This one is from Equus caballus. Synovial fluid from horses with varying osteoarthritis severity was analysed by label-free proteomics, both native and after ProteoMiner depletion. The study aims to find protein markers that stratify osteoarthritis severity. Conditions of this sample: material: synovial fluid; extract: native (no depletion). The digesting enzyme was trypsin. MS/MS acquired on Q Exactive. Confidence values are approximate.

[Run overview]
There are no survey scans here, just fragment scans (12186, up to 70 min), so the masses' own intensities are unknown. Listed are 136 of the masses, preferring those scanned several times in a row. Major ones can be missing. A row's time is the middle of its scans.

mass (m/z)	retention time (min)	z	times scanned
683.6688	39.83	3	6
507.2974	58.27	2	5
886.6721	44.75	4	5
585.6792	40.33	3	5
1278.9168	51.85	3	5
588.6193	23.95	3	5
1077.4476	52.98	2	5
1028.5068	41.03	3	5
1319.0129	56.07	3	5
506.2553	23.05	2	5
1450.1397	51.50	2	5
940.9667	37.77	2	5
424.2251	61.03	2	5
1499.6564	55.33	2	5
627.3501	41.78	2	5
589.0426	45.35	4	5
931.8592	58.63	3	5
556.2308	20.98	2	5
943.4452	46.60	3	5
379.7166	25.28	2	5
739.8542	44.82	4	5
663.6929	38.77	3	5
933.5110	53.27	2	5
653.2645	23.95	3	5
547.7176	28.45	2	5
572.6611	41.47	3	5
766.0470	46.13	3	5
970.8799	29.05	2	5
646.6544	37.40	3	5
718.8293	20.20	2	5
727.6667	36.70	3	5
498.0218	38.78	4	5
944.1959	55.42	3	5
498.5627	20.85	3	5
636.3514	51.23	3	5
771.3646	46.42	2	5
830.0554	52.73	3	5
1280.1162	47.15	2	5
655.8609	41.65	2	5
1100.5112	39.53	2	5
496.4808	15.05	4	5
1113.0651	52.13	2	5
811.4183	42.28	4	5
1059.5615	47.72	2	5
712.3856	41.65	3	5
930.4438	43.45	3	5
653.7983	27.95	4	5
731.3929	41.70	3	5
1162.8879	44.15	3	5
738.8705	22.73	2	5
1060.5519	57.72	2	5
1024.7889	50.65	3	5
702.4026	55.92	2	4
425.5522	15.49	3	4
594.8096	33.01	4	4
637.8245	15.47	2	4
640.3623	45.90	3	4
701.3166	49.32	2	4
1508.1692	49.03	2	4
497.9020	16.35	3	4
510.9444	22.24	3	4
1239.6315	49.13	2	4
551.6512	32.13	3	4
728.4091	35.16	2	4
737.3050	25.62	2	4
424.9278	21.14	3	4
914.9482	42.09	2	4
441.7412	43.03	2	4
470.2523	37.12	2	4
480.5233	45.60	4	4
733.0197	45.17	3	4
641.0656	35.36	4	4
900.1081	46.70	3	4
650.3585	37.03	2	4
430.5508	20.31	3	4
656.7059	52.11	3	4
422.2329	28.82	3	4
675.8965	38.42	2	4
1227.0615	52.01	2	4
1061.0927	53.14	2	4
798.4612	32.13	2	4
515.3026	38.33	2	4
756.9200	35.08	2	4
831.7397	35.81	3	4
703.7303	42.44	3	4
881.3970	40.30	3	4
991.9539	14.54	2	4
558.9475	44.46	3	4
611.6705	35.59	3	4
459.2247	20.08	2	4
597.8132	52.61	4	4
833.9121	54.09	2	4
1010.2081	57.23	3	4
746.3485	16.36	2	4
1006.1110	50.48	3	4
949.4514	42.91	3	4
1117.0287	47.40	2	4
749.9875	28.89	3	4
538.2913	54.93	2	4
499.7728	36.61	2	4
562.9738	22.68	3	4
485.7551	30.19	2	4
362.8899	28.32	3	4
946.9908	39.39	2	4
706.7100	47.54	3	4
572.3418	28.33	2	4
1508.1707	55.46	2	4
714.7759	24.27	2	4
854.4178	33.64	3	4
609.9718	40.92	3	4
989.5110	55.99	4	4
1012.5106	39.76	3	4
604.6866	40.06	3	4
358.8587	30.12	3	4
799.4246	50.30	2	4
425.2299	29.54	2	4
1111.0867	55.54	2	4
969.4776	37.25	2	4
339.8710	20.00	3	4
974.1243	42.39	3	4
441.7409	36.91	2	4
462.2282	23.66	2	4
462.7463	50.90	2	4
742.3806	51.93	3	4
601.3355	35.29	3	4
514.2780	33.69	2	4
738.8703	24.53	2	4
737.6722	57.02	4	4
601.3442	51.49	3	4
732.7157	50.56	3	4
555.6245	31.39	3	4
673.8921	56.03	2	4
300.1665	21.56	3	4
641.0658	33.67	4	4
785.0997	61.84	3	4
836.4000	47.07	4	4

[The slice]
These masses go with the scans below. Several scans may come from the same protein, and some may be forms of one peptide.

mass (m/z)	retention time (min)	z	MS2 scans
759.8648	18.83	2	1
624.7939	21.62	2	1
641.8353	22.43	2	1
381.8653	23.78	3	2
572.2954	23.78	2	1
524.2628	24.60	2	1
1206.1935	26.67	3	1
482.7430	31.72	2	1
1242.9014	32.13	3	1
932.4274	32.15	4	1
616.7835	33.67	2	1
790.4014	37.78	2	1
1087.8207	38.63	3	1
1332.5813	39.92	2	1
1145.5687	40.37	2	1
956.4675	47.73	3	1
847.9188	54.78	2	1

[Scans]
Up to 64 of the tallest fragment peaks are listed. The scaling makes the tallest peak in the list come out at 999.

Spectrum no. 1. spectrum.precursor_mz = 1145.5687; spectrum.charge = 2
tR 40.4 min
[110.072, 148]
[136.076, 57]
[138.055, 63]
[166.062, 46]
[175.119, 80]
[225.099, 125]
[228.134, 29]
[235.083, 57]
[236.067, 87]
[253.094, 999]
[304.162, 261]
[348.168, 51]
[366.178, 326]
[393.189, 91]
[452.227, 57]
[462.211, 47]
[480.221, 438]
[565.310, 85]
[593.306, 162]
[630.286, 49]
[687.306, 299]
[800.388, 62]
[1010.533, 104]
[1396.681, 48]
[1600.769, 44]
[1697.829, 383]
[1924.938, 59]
Call: DHINLPGFSGQNPLIGPNDER (confidence 0.99)
Source protein: Purine nucleoside phosphorylase (LOC100072592, F7AZD1)
What each peak is:
110.07  imm. H
175.12  y1
225.10  a2
228.13  int. IN
235.08  b2-H2O
253.09  b2
304.16  y2
348.17  b3-H2O
366.18  b3
452.23  a4
462.21  b4-H2O
480.22  b4
565.31  a5
593.31  b5
630.29  y5
687.31  y6
800.39  y7
1010.53  y9
1396.68  y13
1600.77  y15
1697.83  y16
1924.94  y18

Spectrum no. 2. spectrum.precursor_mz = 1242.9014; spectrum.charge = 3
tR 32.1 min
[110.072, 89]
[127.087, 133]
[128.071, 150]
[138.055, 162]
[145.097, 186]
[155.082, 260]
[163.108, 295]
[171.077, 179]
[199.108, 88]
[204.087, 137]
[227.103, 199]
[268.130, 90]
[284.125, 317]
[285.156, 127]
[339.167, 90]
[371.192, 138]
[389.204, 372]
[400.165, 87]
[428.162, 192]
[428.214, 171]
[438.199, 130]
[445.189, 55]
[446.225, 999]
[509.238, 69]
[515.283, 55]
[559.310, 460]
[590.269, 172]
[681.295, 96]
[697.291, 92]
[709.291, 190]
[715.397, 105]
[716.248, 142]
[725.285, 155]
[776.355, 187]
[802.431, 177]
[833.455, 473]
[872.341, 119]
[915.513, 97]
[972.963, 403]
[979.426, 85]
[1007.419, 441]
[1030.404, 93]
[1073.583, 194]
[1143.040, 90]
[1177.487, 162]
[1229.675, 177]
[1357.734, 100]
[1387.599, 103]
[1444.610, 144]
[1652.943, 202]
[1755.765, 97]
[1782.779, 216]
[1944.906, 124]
Call: GSEGSPGHP(ox)GQP(ox)GPP(ox)GP(ox)PGAP(ox)GPC(cam)C(cam)GAGVSAISGVIGP(ox)EK (confidence 0.20); or GSEGSPGHP(ox)GQP(ox)GP(ox)PGPP(ox)GAP(ox)GPC(cam)C(cam)GAGVSAISGVIGP(ox)EK (confidence 0.20); or none of these (confidence 0.60)
These differ only in where the modification sits.
Source protein: Collagen type III alpha 1 chain (COL3A1, A0A9L0T3T3), if the peptide is right
What each peak is (first sequence):
110.07  imm. H
127.09  int. PG-CO
155.08  int. PG
171.08  int. P(ox)G
268.13  int. P(ox)GP
284.13  int. P(ox)GP(ox)
285.16  int. GAGV
339.17  int. P(ox)PGA
371.19  y3-H2O
389.20  y3
428.16  int. P(ox)GPC(cam)
428.21  y4-H2O
438.20  int. P(ox)GPP(ox)G
446.23  y4
509.24  int. P(ox)GP(ox)PGA
559.31  y5
590.27  int. PGHP(ox)GQ
681.30  a8
709.29  b8
715.40  y7
802.43  y8
915.51  y9
972.96  y20²⁺
979.43  a11
1007.42  b11
1073.58  y11
1177.49  b13
1229.68  y13
1357.73  y15
1387.60  b15
1444.61  b16
1782.78  b20
1944.91  y20

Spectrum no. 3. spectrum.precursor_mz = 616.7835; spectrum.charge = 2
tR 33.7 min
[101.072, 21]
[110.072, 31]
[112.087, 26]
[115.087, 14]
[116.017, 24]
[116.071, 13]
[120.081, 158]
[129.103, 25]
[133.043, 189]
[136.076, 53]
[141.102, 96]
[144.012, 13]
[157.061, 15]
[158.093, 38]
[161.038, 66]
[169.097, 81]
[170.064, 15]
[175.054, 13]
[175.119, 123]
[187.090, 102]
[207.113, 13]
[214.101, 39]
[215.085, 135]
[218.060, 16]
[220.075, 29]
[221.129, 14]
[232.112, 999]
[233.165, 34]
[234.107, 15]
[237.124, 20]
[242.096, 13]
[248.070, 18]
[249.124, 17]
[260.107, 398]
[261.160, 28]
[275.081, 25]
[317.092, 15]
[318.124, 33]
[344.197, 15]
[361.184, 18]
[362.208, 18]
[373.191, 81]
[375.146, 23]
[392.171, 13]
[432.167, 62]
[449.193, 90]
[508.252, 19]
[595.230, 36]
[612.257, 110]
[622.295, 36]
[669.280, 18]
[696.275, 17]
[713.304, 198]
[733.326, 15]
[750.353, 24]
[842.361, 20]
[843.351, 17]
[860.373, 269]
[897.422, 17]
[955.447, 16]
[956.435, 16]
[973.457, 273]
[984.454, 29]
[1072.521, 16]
Call: C(cam)VLFTYGGC(cam)R (confidence 0.99)
Source protein: Protein AMBP (AMBP, A0A5F5PEG5)
What each peak is:
112.09  imm. R-NH3
120.08  imm. F
133.04  a1
136.08  imm. Y
158.09  y1-NH3
175.12  y1
218.06  int. GC(cam)
221.13  int. FT-CO
232.11  a2
233.17  int. LF-CO
242.10  b2-H2O
249.12  int. FT
260.11  b2
261.16  int. LF
275.08  int. GGC(cam)
318.12  y2-NH3
344.20  int. LFT-H2O
362.21  int. LFT
373.19  b3
375.15  y3-NH3
392.17  y3
432.17  y4-NH3
449.19  y4
595.23  y5-NH3
612.26  y5
696.28  y6-NH3
713.30  y6
842.36  y7-H2O
843.35  y7-NH3
860.37  y7
955.45  y8-H2O
956.44  y8-NH3
973.46  y8
1072.52  y9

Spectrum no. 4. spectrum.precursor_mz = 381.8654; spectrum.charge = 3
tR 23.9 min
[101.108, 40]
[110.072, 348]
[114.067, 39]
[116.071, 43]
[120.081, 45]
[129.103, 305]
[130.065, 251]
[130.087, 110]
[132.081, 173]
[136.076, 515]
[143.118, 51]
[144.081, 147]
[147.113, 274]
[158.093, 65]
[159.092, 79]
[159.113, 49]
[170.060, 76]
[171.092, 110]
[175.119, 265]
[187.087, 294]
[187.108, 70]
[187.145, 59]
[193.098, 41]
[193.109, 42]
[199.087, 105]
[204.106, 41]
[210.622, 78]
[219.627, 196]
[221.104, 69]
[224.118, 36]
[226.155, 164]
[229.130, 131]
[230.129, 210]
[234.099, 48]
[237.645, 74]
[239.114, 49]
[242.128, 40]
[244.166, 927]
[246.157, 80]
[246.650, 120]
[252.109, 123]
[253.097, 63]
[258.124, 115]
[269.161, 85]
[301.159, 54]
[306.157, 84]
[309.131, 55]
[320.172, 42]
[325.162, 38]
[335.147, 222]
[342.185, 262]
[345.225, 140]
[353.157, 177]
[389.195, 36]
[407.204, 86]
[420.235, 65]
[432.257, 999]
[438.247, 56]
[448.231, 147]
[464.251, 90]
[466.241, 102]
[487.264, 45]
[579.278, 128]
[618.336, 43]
Call: GGHTLVDGYPK (confidence 0.99)
Source protein: Hemopexin (HPX, F6X1I8)
What each peak is:
101.11  imm. K
110.07  imm. H
129.10  y1-H2O
130.09  y1-NH3
136.08  imm. Y
147.11  y1
226.16  y2-H2O
234.10  b3-H2O
244.17  y2
252.11  b3
325.16  a4
335.15  b4-H2O
353.16  b4
438.25  a5
448.23  b5-H2O
464.25  y4
466.24  b5
579.28  y5

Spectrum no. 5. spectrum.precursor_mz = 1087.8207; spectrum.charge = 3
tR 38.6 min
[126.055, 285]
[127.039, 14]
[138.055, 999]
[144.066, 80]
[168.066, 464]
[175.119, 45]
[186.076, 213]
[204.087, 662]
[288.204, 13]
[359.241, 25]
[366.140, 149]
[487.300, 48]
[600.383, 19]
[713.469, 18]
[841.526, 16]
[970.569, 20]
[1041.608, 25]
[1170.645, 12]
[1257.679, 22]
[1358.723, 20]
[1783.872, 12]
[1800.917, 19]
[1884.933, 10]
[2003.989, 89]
Call: AEN(HexNAc4Hex4)QTSEAEQLIQAIR (confidence 0.90)
Source protein: Fibrinogen gamma chain (FGG, F6W2Y1)
What each peak is:
138.06  oxonium HexNAc fragment
144.07  oxonium HexNAc fragment
168.07  oxonium HexNAc-2H2O
175.12  y1
186.08  oxonium HexNAc-H2O
204.09  oxonium HexNAc
288.20  y2
359.24  y3
366.14  oxonium HexHexNAc
487.30  y4
600.38  y5
713.47  y6
841.53  y7
970.57  y8
1041.61  y9
1170.65  y10
1257.68  y11
1358.72  y12
1800.92  Y0
2003.99  Y1

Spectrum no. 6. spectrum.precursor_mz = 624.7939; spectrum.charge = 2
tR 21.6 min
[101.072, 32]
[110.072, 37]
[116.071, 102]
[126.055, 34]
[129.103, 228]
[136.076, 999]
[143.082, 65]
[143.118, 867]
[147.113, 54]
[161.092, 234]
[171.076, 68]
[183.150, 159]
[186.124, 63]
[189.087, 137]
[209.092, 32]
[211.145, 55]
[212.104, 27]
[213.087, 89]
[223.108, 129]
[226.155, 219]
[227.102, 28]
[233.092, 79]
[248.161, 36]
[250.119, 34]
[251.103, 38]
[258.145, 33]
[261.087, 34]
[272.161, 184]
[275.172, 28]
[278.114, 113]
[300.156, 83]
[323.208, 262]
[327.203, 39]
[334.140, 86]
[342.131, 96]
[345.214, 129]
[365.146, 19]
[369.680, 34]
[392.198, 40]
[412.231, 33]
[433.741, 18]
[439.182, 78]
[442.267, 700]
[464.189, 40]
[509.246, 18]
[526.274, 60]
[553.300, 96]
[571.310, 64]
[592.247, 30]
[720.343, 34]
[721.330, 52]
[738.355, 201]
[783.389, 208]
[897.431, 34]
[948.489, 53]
Call: TSYNPDEPPKT (confidence 0.99)
Source protein: Fibrinogen gamma chain (FGG, F6W2Y1)
What each peak is:
136.08  imm. Y
161.09  a2
171.08  b2-H2O
189.09  b2
209.09  int. EP-H2O
212.10  int. NP
213.09  int. PD
223.11  int. SY-CO
226.16  int. PK
227.10  int. EP
233.09  int. SY-H2O
248.16  y2
250.12  int. YN-CO
251.10  int. SY
278.11  int. YN
323.21  int. PPK
327.20  y3-H2O
334.14  b3-H2O
342.13  int. PDE
345.21  y3
365.15  int. SYN
392.20  y7²⁺
439.18  int. PDEP
442.27  y4
553.30  y5-H2O
571.31  y5
783.39  y7
897.43  y8

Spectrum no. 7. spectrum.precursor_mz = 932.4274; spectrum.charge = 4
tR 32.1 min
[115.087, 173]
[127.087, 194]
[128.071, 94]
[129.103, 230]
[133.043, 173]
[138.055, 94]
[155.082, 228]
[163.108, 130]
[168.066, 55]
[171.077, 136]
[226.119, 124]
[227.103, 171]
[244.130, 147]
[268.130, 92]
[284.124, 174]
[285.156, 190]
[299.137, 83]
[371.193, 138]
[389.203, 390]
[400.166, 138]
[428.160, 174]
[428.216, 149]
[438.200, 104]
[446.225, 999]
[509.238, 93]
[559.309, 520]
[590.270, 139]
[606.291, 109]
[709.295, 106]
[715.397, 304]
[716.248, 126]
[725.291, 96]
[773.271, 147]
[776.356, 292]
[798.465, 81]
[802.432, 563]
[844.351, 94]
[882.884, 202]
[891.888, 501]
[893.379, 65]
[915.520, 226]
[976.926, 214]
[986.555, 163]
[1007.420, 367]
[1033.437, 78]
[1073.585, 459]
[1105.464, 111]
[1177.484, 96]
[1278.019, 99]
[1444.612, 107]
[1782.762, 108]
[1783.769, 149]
Call: GSEGSPGHP(ox)GQP(ox)GPP(ox)GP(ox)PGAP(ox)GPC(cam)C(cam)GAGVSAISGVIGP(ox)EK (confidence 0.15); or GSEGSPGHP(ox)GQP(ox)GP(ox)PGPP(ox)GAP(ox)GPC(cam)C(cam)GAGVSAISGVIGP(ox)EK (confidence 0.15); or none of these (confidence 0.70)
These differ only in where the modification sits.
Source protein: Collagen type III alpha 1 chain (COL3A1, A0A9L0T3T3), if the peptide is right
What each peak is (first sequence):
127.09  int. PG-CO
129.10  y1-H2O
133.04  imm. C(cam)
155.08  int. PG
171.08  int. P(ox)G
226.12  int. PGA
244.13  int. GVS
268.13  int. P(ox)GP
284.12  int. P(ox)GP(ox)
285.16  int. GAGV
299.14  int. P(ox)GQ
371.19  y3-H2O
389.20  y3
428.16  int. P(ox)GPC(cam)
428.22  y4-H2O
438.20  int. P(ox)GPP(ox)G
446.23  y4
509.24  int. P(ox)GP(ox)PGA
559.31  y5
590.27  int. PGHP(ox)GQ
709.30  b8
715.40  y7
802.43  y8
882.88  b20-H2O²⁺
891.89  b20²⁺
915.52  y9
976.93  b22²⁺
986.56  y10
1007.42  b11
1073.59  y11
1105.46  b24²⁺
1177.48  b13
1278.02  b28²⁺
1444.61  b16
1782.76  b20
1783.77  b20 iso1

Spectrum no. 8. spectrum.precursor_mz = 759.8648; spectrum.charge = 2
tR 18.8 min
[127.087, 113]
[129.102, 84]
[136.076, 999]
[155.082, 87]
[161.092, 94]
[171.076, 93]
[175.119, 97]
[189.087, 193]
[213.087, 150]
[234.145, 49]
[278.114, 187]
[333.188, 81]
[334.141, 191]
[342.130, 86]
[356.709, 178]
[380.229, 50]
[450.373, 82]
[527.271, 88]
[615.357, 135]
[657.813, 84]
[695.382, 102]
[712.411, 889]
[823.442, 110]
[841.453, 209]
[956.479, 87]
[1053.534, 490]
Against scan 6, this peptide measures about 270.14 Da heavier. Recurring here: that scan's b2. Moved by the same mass, divided by the ion's charge: scan 6's y3 to 615.36 (y5 here), y4 to 712.41 (y6 here), y5 to 841.45 (y7 here), y7 to 1053.53 (y9 here), y7²⁺ to 527.27 (y9²⁺ here).
Call: TSYNPDEPPK(cam)TGR (confidence 0.75); or none of these (confidence 0.25)
Source protein: Fibrinogen gamma chain (FGG, F6W2Y1), if the peptide is right
What each peak is:
136.08  imm. Y
161.09  a2
171.08  b2-H2O
175.12  y1
189.09  b2
213.09  int. PD
278.11  int. YN
333.19  y3
334.14  b3-H2O
342.13  int. PDE
356.71  y6²⁺
380.23  int. PPK(cam)
527.27  y9²⁺
615.36  y5
695.38  y6-NH3
712.41  y6
823.44  y7-H2O
841.45  y7
956.48  y8
1053.53  y9

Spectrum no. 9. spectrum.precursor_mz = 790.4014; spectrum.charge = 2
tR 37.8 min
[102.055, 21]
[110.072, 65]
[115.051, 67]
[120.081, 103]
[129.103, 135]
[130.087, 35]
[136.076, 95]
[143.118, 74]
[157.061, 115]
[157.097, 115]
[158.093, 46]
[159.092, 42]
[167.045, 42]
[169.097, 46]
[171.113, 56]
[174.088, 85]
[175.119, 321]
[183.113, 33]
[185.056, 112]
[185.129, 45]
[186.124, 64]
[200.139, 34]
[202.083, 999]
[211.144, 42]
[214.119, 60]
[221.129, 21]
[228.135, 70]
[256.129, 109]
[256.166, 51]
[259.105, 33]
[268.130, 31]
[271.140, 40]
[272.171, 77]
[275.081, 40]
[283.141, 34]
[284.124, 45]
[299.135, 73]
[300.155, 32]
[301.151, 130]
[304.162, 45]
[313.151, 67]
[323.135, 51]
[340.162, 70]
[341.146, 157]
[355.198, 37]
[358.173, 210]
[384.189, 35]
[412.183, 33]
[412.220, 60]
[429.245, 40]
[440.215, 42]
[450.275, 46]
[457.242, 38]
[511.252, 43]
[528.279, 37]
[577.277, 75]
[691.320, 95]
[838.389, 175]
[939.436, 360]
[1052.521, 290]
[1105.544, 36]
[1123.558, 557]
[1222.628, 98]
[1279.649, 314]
Call: SNVGVALTFNC(cam)IER (confidence 0.99)
Source protein: Cartilage intermediate layer protein (CILP, F7C2J3)
What each peak is:
102.06  imm. E
120.08  imm. F
129.10  int. VG-CO
143.12  int. VA-CO
157.10  int. VG
158.09  y1-NH3
171.11  int. VA
174.09  a2
175.12  y1
185.06  b2-NH3
185.13  int. AL
186.12  int. NV-CO
202.08  b2
214.12  int. NV
228.14  int. GVA
256.17  int. VGV
271.14  int. NVG
275.08  int. NC(cam)
283.14  b3-H2O
284.12  b3-NH3
301.15  b3
304.16  y2
340.16  b4-H2O
341.15  b4-NH3
358.17  b4
429.25  a5
440.22  b5-NH3
457.24  b5
511.25  b6-NH3
528.28  b6
577.28  y4
691.32  y5
838.39  y6
939.44  y7
1052.52  y8
1105.54  y9-H2O
1123.56  y9
1222.63  y10
1279.65  y11

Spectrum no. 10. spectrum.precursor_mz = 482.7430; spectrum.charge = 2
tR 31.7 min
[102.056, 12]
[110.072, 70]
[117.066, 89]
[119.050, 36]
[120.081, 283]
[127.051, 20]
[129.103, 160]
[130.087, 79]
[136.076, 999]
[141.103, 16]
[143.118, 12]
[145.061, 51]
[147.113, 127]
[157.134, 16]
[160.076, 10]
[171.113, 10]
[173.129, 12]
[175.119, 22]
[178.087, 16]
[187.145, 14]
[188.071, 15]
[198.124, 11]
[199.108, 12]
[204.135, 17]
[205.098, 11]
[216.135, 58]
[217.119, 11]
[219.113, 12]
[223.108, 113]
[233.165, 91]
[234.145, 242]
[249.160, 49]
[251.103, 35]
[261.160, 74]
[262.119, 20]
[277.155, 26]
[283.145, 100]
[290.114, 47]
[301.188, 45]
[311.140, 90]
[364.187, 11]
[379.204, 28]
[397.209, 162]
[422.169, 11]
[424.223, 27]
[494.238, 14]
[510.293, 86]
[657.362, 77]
Call: GSYFLYSK (confidence 0.90); or GSYFIYSK (confidence 0.10)
The sequence fits with Ile and with Leu.
Source protein: Immunoglobulin heavy constant mu (IGHM, H9GZQ9)
What each peak is (first sequence):
117.07  a2
120.08  imm. F
127.05  b2-H2O
129.10  y1-H2O
130.09  y1-NH3
136.08  imm. Y
145.06  b2
147.11  y1
216.14  y2-H2O
217.12  y2-NH3
223.11  int. SY-CO
233.17  int. FL-CO
234.15  y2
249.16  int. LY-CO
251.10  int. SY
261.16  int. FL
277.16  int. LY
283.15  int. YF-CO
290.11  b3-H2O
311.14  int. YF
364.19  int. LYS
397.21  y3
424.22  int. YFL
510.29  y4
657.36  y5

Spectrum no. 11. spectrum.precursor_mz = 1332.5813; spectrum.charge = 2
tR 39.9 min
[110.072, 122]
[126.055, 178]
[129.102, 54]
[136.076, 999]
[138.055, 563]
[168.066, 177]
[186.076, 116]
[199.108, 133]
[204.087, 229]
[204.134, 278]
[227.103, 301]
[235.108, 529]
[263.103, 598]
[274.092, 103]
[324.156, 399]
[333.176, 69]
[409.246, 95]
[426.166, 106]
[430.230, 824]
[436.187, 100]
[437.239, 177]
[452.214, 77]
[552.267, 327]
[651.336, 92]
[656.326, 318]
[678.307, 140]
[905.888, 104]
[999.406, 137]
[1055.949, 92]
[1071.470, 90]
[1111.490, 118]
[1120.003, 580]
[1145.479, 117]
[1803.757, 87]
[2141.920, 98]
Call: DFYPPEIDVEWQSNEHPEPEGK + a sodium ion in place of a proton (+21.982 Da) (site open) (confidence 0.40); or none of these (confidence 0.60)
Source protein: Immunoglobulin heavy constant mu (IGHM, H9GZQ9), if the peptide is right
What each peak is:
110.07  imm. H
129.10  y1-H2O
136.08  imm. Y
199.11  int. PE-CO
204.13  y2
227.10  int. PE
235.11  a2
263.10  b2
324.16  int. PPE
333.18  y3
426.17  b3
430.23  y4
437.24  int. PPEI
552.27  int. PPEID
651.34  int. PPEIDV
656.33  y6
1071.47  y18²⁺
1111.49  y19-NH3²⁺
1120.00  y19²⁺
1145.48  y10
2141.92  y18

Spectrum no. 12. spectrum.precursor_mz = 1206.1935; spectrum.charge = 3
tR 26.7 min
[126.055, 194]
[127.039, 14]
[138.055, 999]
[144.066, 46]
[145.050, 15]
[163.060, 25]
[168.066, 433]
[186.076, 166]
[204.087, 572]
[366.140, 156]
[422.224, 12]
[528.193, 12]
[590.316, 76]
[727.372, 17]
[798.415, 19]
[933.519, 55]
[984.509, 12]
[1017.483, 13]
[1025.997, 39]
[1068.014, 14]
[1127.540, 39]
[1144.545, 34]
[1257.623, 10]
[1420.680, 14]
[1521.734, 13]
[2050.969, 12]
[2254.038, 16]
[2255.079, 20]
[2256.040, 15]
Call: SSLNQTYIC(cam)SVAHPASSTK with an N-glycan of about 1566 Da, composition not settled (confidence 0.90)
Source protein: Immunoglobulin heavy constant mu (IGHM, H9GZQ9)
What each peak is:
138.06  oxonium HexNAc fragment
144.07  oxonium HexNAc fragment
168.07  oxonium HexNAc-2H2O
186.08  oxonium HexNAc-H2O
204.09  oxonium HexNAc
366.14  oxonium HexHexNAc
422.22  y4
528.19  oxonium Hex2HexNAc
590.32  y6
727.37  y7
798.42  y8
984.51  y10
1026.00  Y0²⁺
1127.54  Y1²⁺
1144.55  y11
1257.62  y12
1420.68  y13
1521.73  y14
2050.97  Y0

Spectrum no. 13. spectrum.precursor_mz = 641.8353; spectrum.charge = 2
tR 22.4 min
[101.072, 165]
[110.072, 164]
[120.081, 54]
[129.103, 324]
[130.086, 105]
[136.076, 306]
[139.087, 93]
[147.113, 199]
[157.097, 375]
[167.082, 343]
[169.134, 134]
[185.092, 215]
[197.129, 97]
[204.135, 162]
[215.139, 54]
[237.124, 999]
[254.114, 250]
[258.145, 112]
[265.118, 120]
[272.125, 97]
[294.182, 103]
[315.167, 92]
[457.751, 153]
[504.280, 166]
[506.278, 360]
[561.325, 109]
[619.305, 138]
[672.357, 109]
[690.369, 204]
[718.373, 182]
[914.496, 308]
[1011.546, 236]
Call: PSSPPVVDTAQGK (confidence 0.99)
Source protein: Carboxylic ester hydrolase (LOC100050685, A0A9L0SFT5)
What each peak is:
101.07  imm. Q
129.10  y1-H2O
130.09  y1-NH3
147.11  y1
157.10  a2
167.08  b2-H2O
169.13  int. PV-CO
185.09  b2
197.13  int. PV
204.14  y2
254.11  b3-H2O
272.13  b3
294.18  int. PPV
315.17  y3-NH3
457.75  y9²⁺
504.28  y5
506.28  y10²⁺
619.31  y6
718.37  y7
914.50  y9
1011.55  y10

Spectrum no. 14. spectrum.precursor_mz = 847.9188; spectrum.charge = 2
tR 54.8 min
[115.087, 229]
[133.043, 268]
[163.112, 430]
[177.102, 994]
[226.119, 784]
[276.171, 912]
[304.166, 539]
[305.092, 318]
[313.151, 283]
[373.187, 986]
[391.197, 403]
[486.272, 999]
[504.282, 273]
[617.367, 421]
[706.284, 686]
Call: (cam)-FVSILMAGIPQSGC(cam)AS (confidence 0.40); or none of these (confidence 0.60)
Source protein: Purine nucleoside phosphorylase (LOC100072592, F7AZD1), if the peptide is right
What each peak is:
133.04  imm. C(cam)
177.10  a1
226.12  int. PQ
276.17  a2
304.17  b2
305.09  int. SGC(cam)
313.15  int. PQS
373.19  b3-H2O
391.20  b3
486.27  b4-H2O
504.28  b4
617.37  b5
706.28  y7

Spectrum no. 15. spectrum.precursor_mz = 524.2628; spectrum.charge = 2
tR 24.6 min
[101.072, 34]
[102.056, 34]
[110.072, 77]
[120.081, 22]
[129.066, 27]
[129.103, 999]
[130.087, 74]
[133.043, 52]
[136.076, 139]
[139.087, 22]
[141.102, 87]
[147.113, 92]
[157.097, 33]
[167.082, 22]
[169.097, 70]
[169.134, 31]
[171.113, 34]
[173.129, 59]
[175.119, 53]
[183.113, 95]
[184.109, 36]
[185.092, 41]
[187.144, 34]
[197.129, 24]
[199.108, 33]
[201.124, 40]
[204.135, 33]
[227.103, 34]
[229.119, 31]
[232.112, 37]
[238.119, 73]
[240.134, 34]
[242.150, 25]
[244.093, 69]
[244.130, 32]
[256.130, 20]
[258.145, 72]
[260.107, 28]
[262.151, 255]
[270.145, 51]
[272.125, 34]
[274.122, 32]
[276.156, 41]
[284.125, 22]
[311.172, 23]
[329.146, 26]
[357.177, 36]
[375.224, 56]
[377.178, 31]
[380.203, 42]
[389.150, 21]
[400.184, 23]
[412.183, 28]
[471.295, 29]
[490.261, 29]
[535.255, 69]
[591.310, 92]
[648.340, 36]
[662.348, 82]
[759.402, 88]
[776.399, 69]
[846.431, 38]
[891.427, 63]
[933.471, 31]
Call: (cam)-VDGALC(cam)VEK (confidence 0.90)
Source protein: Hemopexin (HPX, F6X1I8)
What each peak is:
101.07  int. GA-CO
102.06  imm. E
129.07  int. GA
129.10  a1
130.09  y1-NH3
133.04  imm. C(cam)
147.11  y1
157.10  b1
201.12  int. VE-CO
229.12  int. VE
232.11  int. C(cam)V-CO
242.15  int. GAL
244.09  int. DGA
244.13  a2
258.15  y2-H2O
260.11  int. C(cam)V
272.13  b2
274.12  int. LC(cam)
276.16  y2
329.15  b3
357.18  int. DGAL
375.22  y3
389.15  int. C(cam)VE
400.18  b4
535.26  y4
648.34  y5
776.40  y7
891.43  y8

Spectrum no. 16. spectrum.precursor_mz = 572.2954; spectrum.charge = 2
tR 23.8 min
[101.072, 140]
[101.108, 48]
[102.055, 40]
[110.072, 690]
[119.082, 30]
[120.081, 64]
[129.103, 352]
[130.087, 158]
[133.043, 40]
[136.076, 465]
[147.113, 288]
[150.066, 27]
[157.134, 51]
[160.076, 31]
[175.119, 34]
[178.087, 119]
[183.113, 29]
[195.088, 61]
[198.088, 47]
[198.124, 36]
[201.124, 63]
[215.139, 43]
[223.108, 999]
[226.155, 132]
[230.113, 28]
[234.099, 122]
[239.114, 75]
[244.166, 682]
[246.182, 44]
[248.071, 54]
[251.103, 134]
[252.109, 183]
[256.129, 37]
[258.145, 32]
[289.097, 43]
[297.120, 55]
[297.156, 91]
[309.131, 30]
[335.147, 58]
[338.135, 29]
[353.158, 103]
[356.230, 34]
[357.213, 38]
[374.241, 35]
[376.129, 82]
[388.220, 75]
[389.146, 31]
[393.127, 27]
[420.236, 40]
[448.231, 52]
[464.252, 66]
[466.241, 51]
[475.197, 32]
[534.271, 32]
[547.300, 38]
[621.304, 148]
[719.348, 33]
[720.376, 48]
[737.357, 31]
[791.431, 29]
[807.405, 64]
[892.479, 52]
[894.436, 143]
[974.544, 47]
Same neutral mass as scan 4, in a different charge state and at about the same time. The peaks in common include that scan's b3, b4, b5, y1, y2 and y4.
Call: GGHTLVDGYPK (confidence 0.99)
Source protein: Hemopexin (HPX, F6X1I8)
What each peak is:
101.11  imm. K
110.07  imm. H
129.10  y1-H2O
130.09  y1-NH3
136.08  imm. Y
147.11  y1
195.09  int. GH
215.14  int. TL
226.16  y2-H2O
234.10  b3-H2O
239.11  int. HT
244.17  y2
252.11  b3
335.15  b4-H2O
353.16  b4
448.23  b5-H2O
464.25  y4
466.24  b5
547.30  b6-H2O
719.35  b8-H2O
737.36  b8
791.43  y7
892.48  y8
Further peaks fit a co-eluting peptide: SYSSVSC(cam)QVK [z=2] - y2 246.18, b2 251.10, b3 338.14, y3 374.24, y4 534.27, y5 621.30, y6 720.38, y7 807.41, y8 894.44

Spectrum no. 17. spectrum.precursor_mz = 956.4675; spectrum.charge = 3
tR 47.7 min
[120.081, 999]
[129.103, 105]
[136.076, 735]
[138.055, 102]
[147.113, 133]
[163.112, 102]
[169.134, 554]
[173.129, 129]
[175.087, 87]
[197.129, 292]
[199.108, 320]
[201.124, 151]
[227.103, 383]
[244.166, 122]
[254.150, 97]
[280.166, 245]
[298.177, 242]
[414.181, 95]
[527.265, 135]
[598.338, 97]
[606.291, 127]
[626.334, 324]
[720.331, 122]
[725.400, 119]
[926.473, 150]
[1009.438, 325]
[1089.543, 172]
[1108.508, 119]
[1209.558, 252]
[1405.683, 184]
Call: VPVGC(cam)LVSNYFPEPVTVSW(ox)NC(cam)DALK (confidence 0.75); or none of these (confidence 0.25)
Source protein: Immunoglobulin heavy constant mu (IGHM, H9GZQ9), if the peptide is right
What each peak is:
120.08  imm. F
129.10  y1-H2O
136.08  imm. Y
147.11  y1
169.13  a2
173.13  int. VT-CO
197.13  b2
199.11  int. PE-CO
201.12  int. VT
227.10  int. PE
254.15  int. PVG
280.17  int. PVT-H2O
298.18  int. PVT
414.18  int. PVGC(cam)
527.27  int. PVGC(cam)L
598.34  a6
606.29  y5
626.33  b6
720.33  y6
725.40  b7
926.47  b9
1009.44  y8
1089.54  b10
1108.51  y9
1209.56  y10
1405.68  y12

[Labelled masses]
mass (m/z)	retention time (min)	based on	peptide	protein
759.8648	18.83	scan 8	TSYNPDEPPK(cam)TGR (uncertain)	FGG, if the peptide is right
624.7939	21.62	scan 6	TSYNPDEPPKT	FGG
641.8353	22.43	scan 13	PSSPPVVDTAQGK	Carboxylic ester hydrolase (A0A9L0SFT5)
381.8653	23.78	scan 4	GGHTLVDGYPK	HPX
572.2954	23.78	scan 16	GGHTLVDGYPK	HPX
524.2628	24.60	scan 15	(cam)-VDGALC(cam)VEK	HPX
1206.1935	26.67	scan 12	SSLNQTYIC(cam)SVAHPASSTK carrying about 1566 Da of N-glycan of unsettled composition	IGHM
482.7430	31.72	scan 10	GSYFLYSK	IGHM
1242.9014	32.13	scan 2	GSEGSPGHP(ox)GQP(ox)GPP(ox)GP(ox)PGAP(ox)GPC(cam)C(cam)GAGVSAISGVIGP(ox)EK (only a guess)	COL3A1, if the peptide is right
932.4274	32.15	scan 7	GSEGSPGHP(ox)GQP(ox)GPP(ox)GP(ox)PGAP(ox)GPC(cam)C(cam)GAGVSAISGVIGP(ox)EK (only a guess)	COL3A1, if the peptide is right
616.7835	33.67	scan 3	C(cam)VLFTYGGC(cam)R	AMBP
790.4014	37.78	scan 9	SNVGVALTFNC(cam)IER	CILP
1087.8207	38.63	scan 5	AEN(HexNAc4Hex4)QTSEAEQLIQAIR	FGG
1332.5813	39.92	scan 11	DFYPPEIDVEWQSNEHPEPEGK and a sodium ion in place of a proton (+21.982 Da), position not fixed by the fragments (only a guess)	IGHM, if the peptide is right
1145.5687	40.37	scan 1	DHINLPGFSGQNPLIGPNDER	Purine nucleoside phosphorylase (F7AZD1)
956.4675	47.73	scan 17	VPVGC(cam)LVSNYFPEPVTVSW(ox)NC(cam)DALK (uncertain)	IGHM, if the peptide is right
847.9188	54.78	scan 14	(cam)-FVSILMAGIPQSGC(cam)AS (only a guess)	Purine nucleoside phosphorylase (F7AZD1), if the peptide is right

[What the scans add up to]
- Scans 4, 15 and 16: 2 peptides of Hemopexin (HPX, F6X1I8). These scans cover residues 333-343 and 403-411 of its 462 residues.
- Scans 5 and 6: 2 peptides of Fibrinogen gamma chain (FGG, F6W2Y1). These scans cover residues 76-102 of its 444 residues. Scan 8 may belong here too.
- Scans 10 and 12: 2 peptides of Immunoglobulin heavy constant mu (IGHM, H9GZQ9). These scans cover residues 203-221 and 411-418 of its 525 residues. Scans 11 and 17 may belong here too.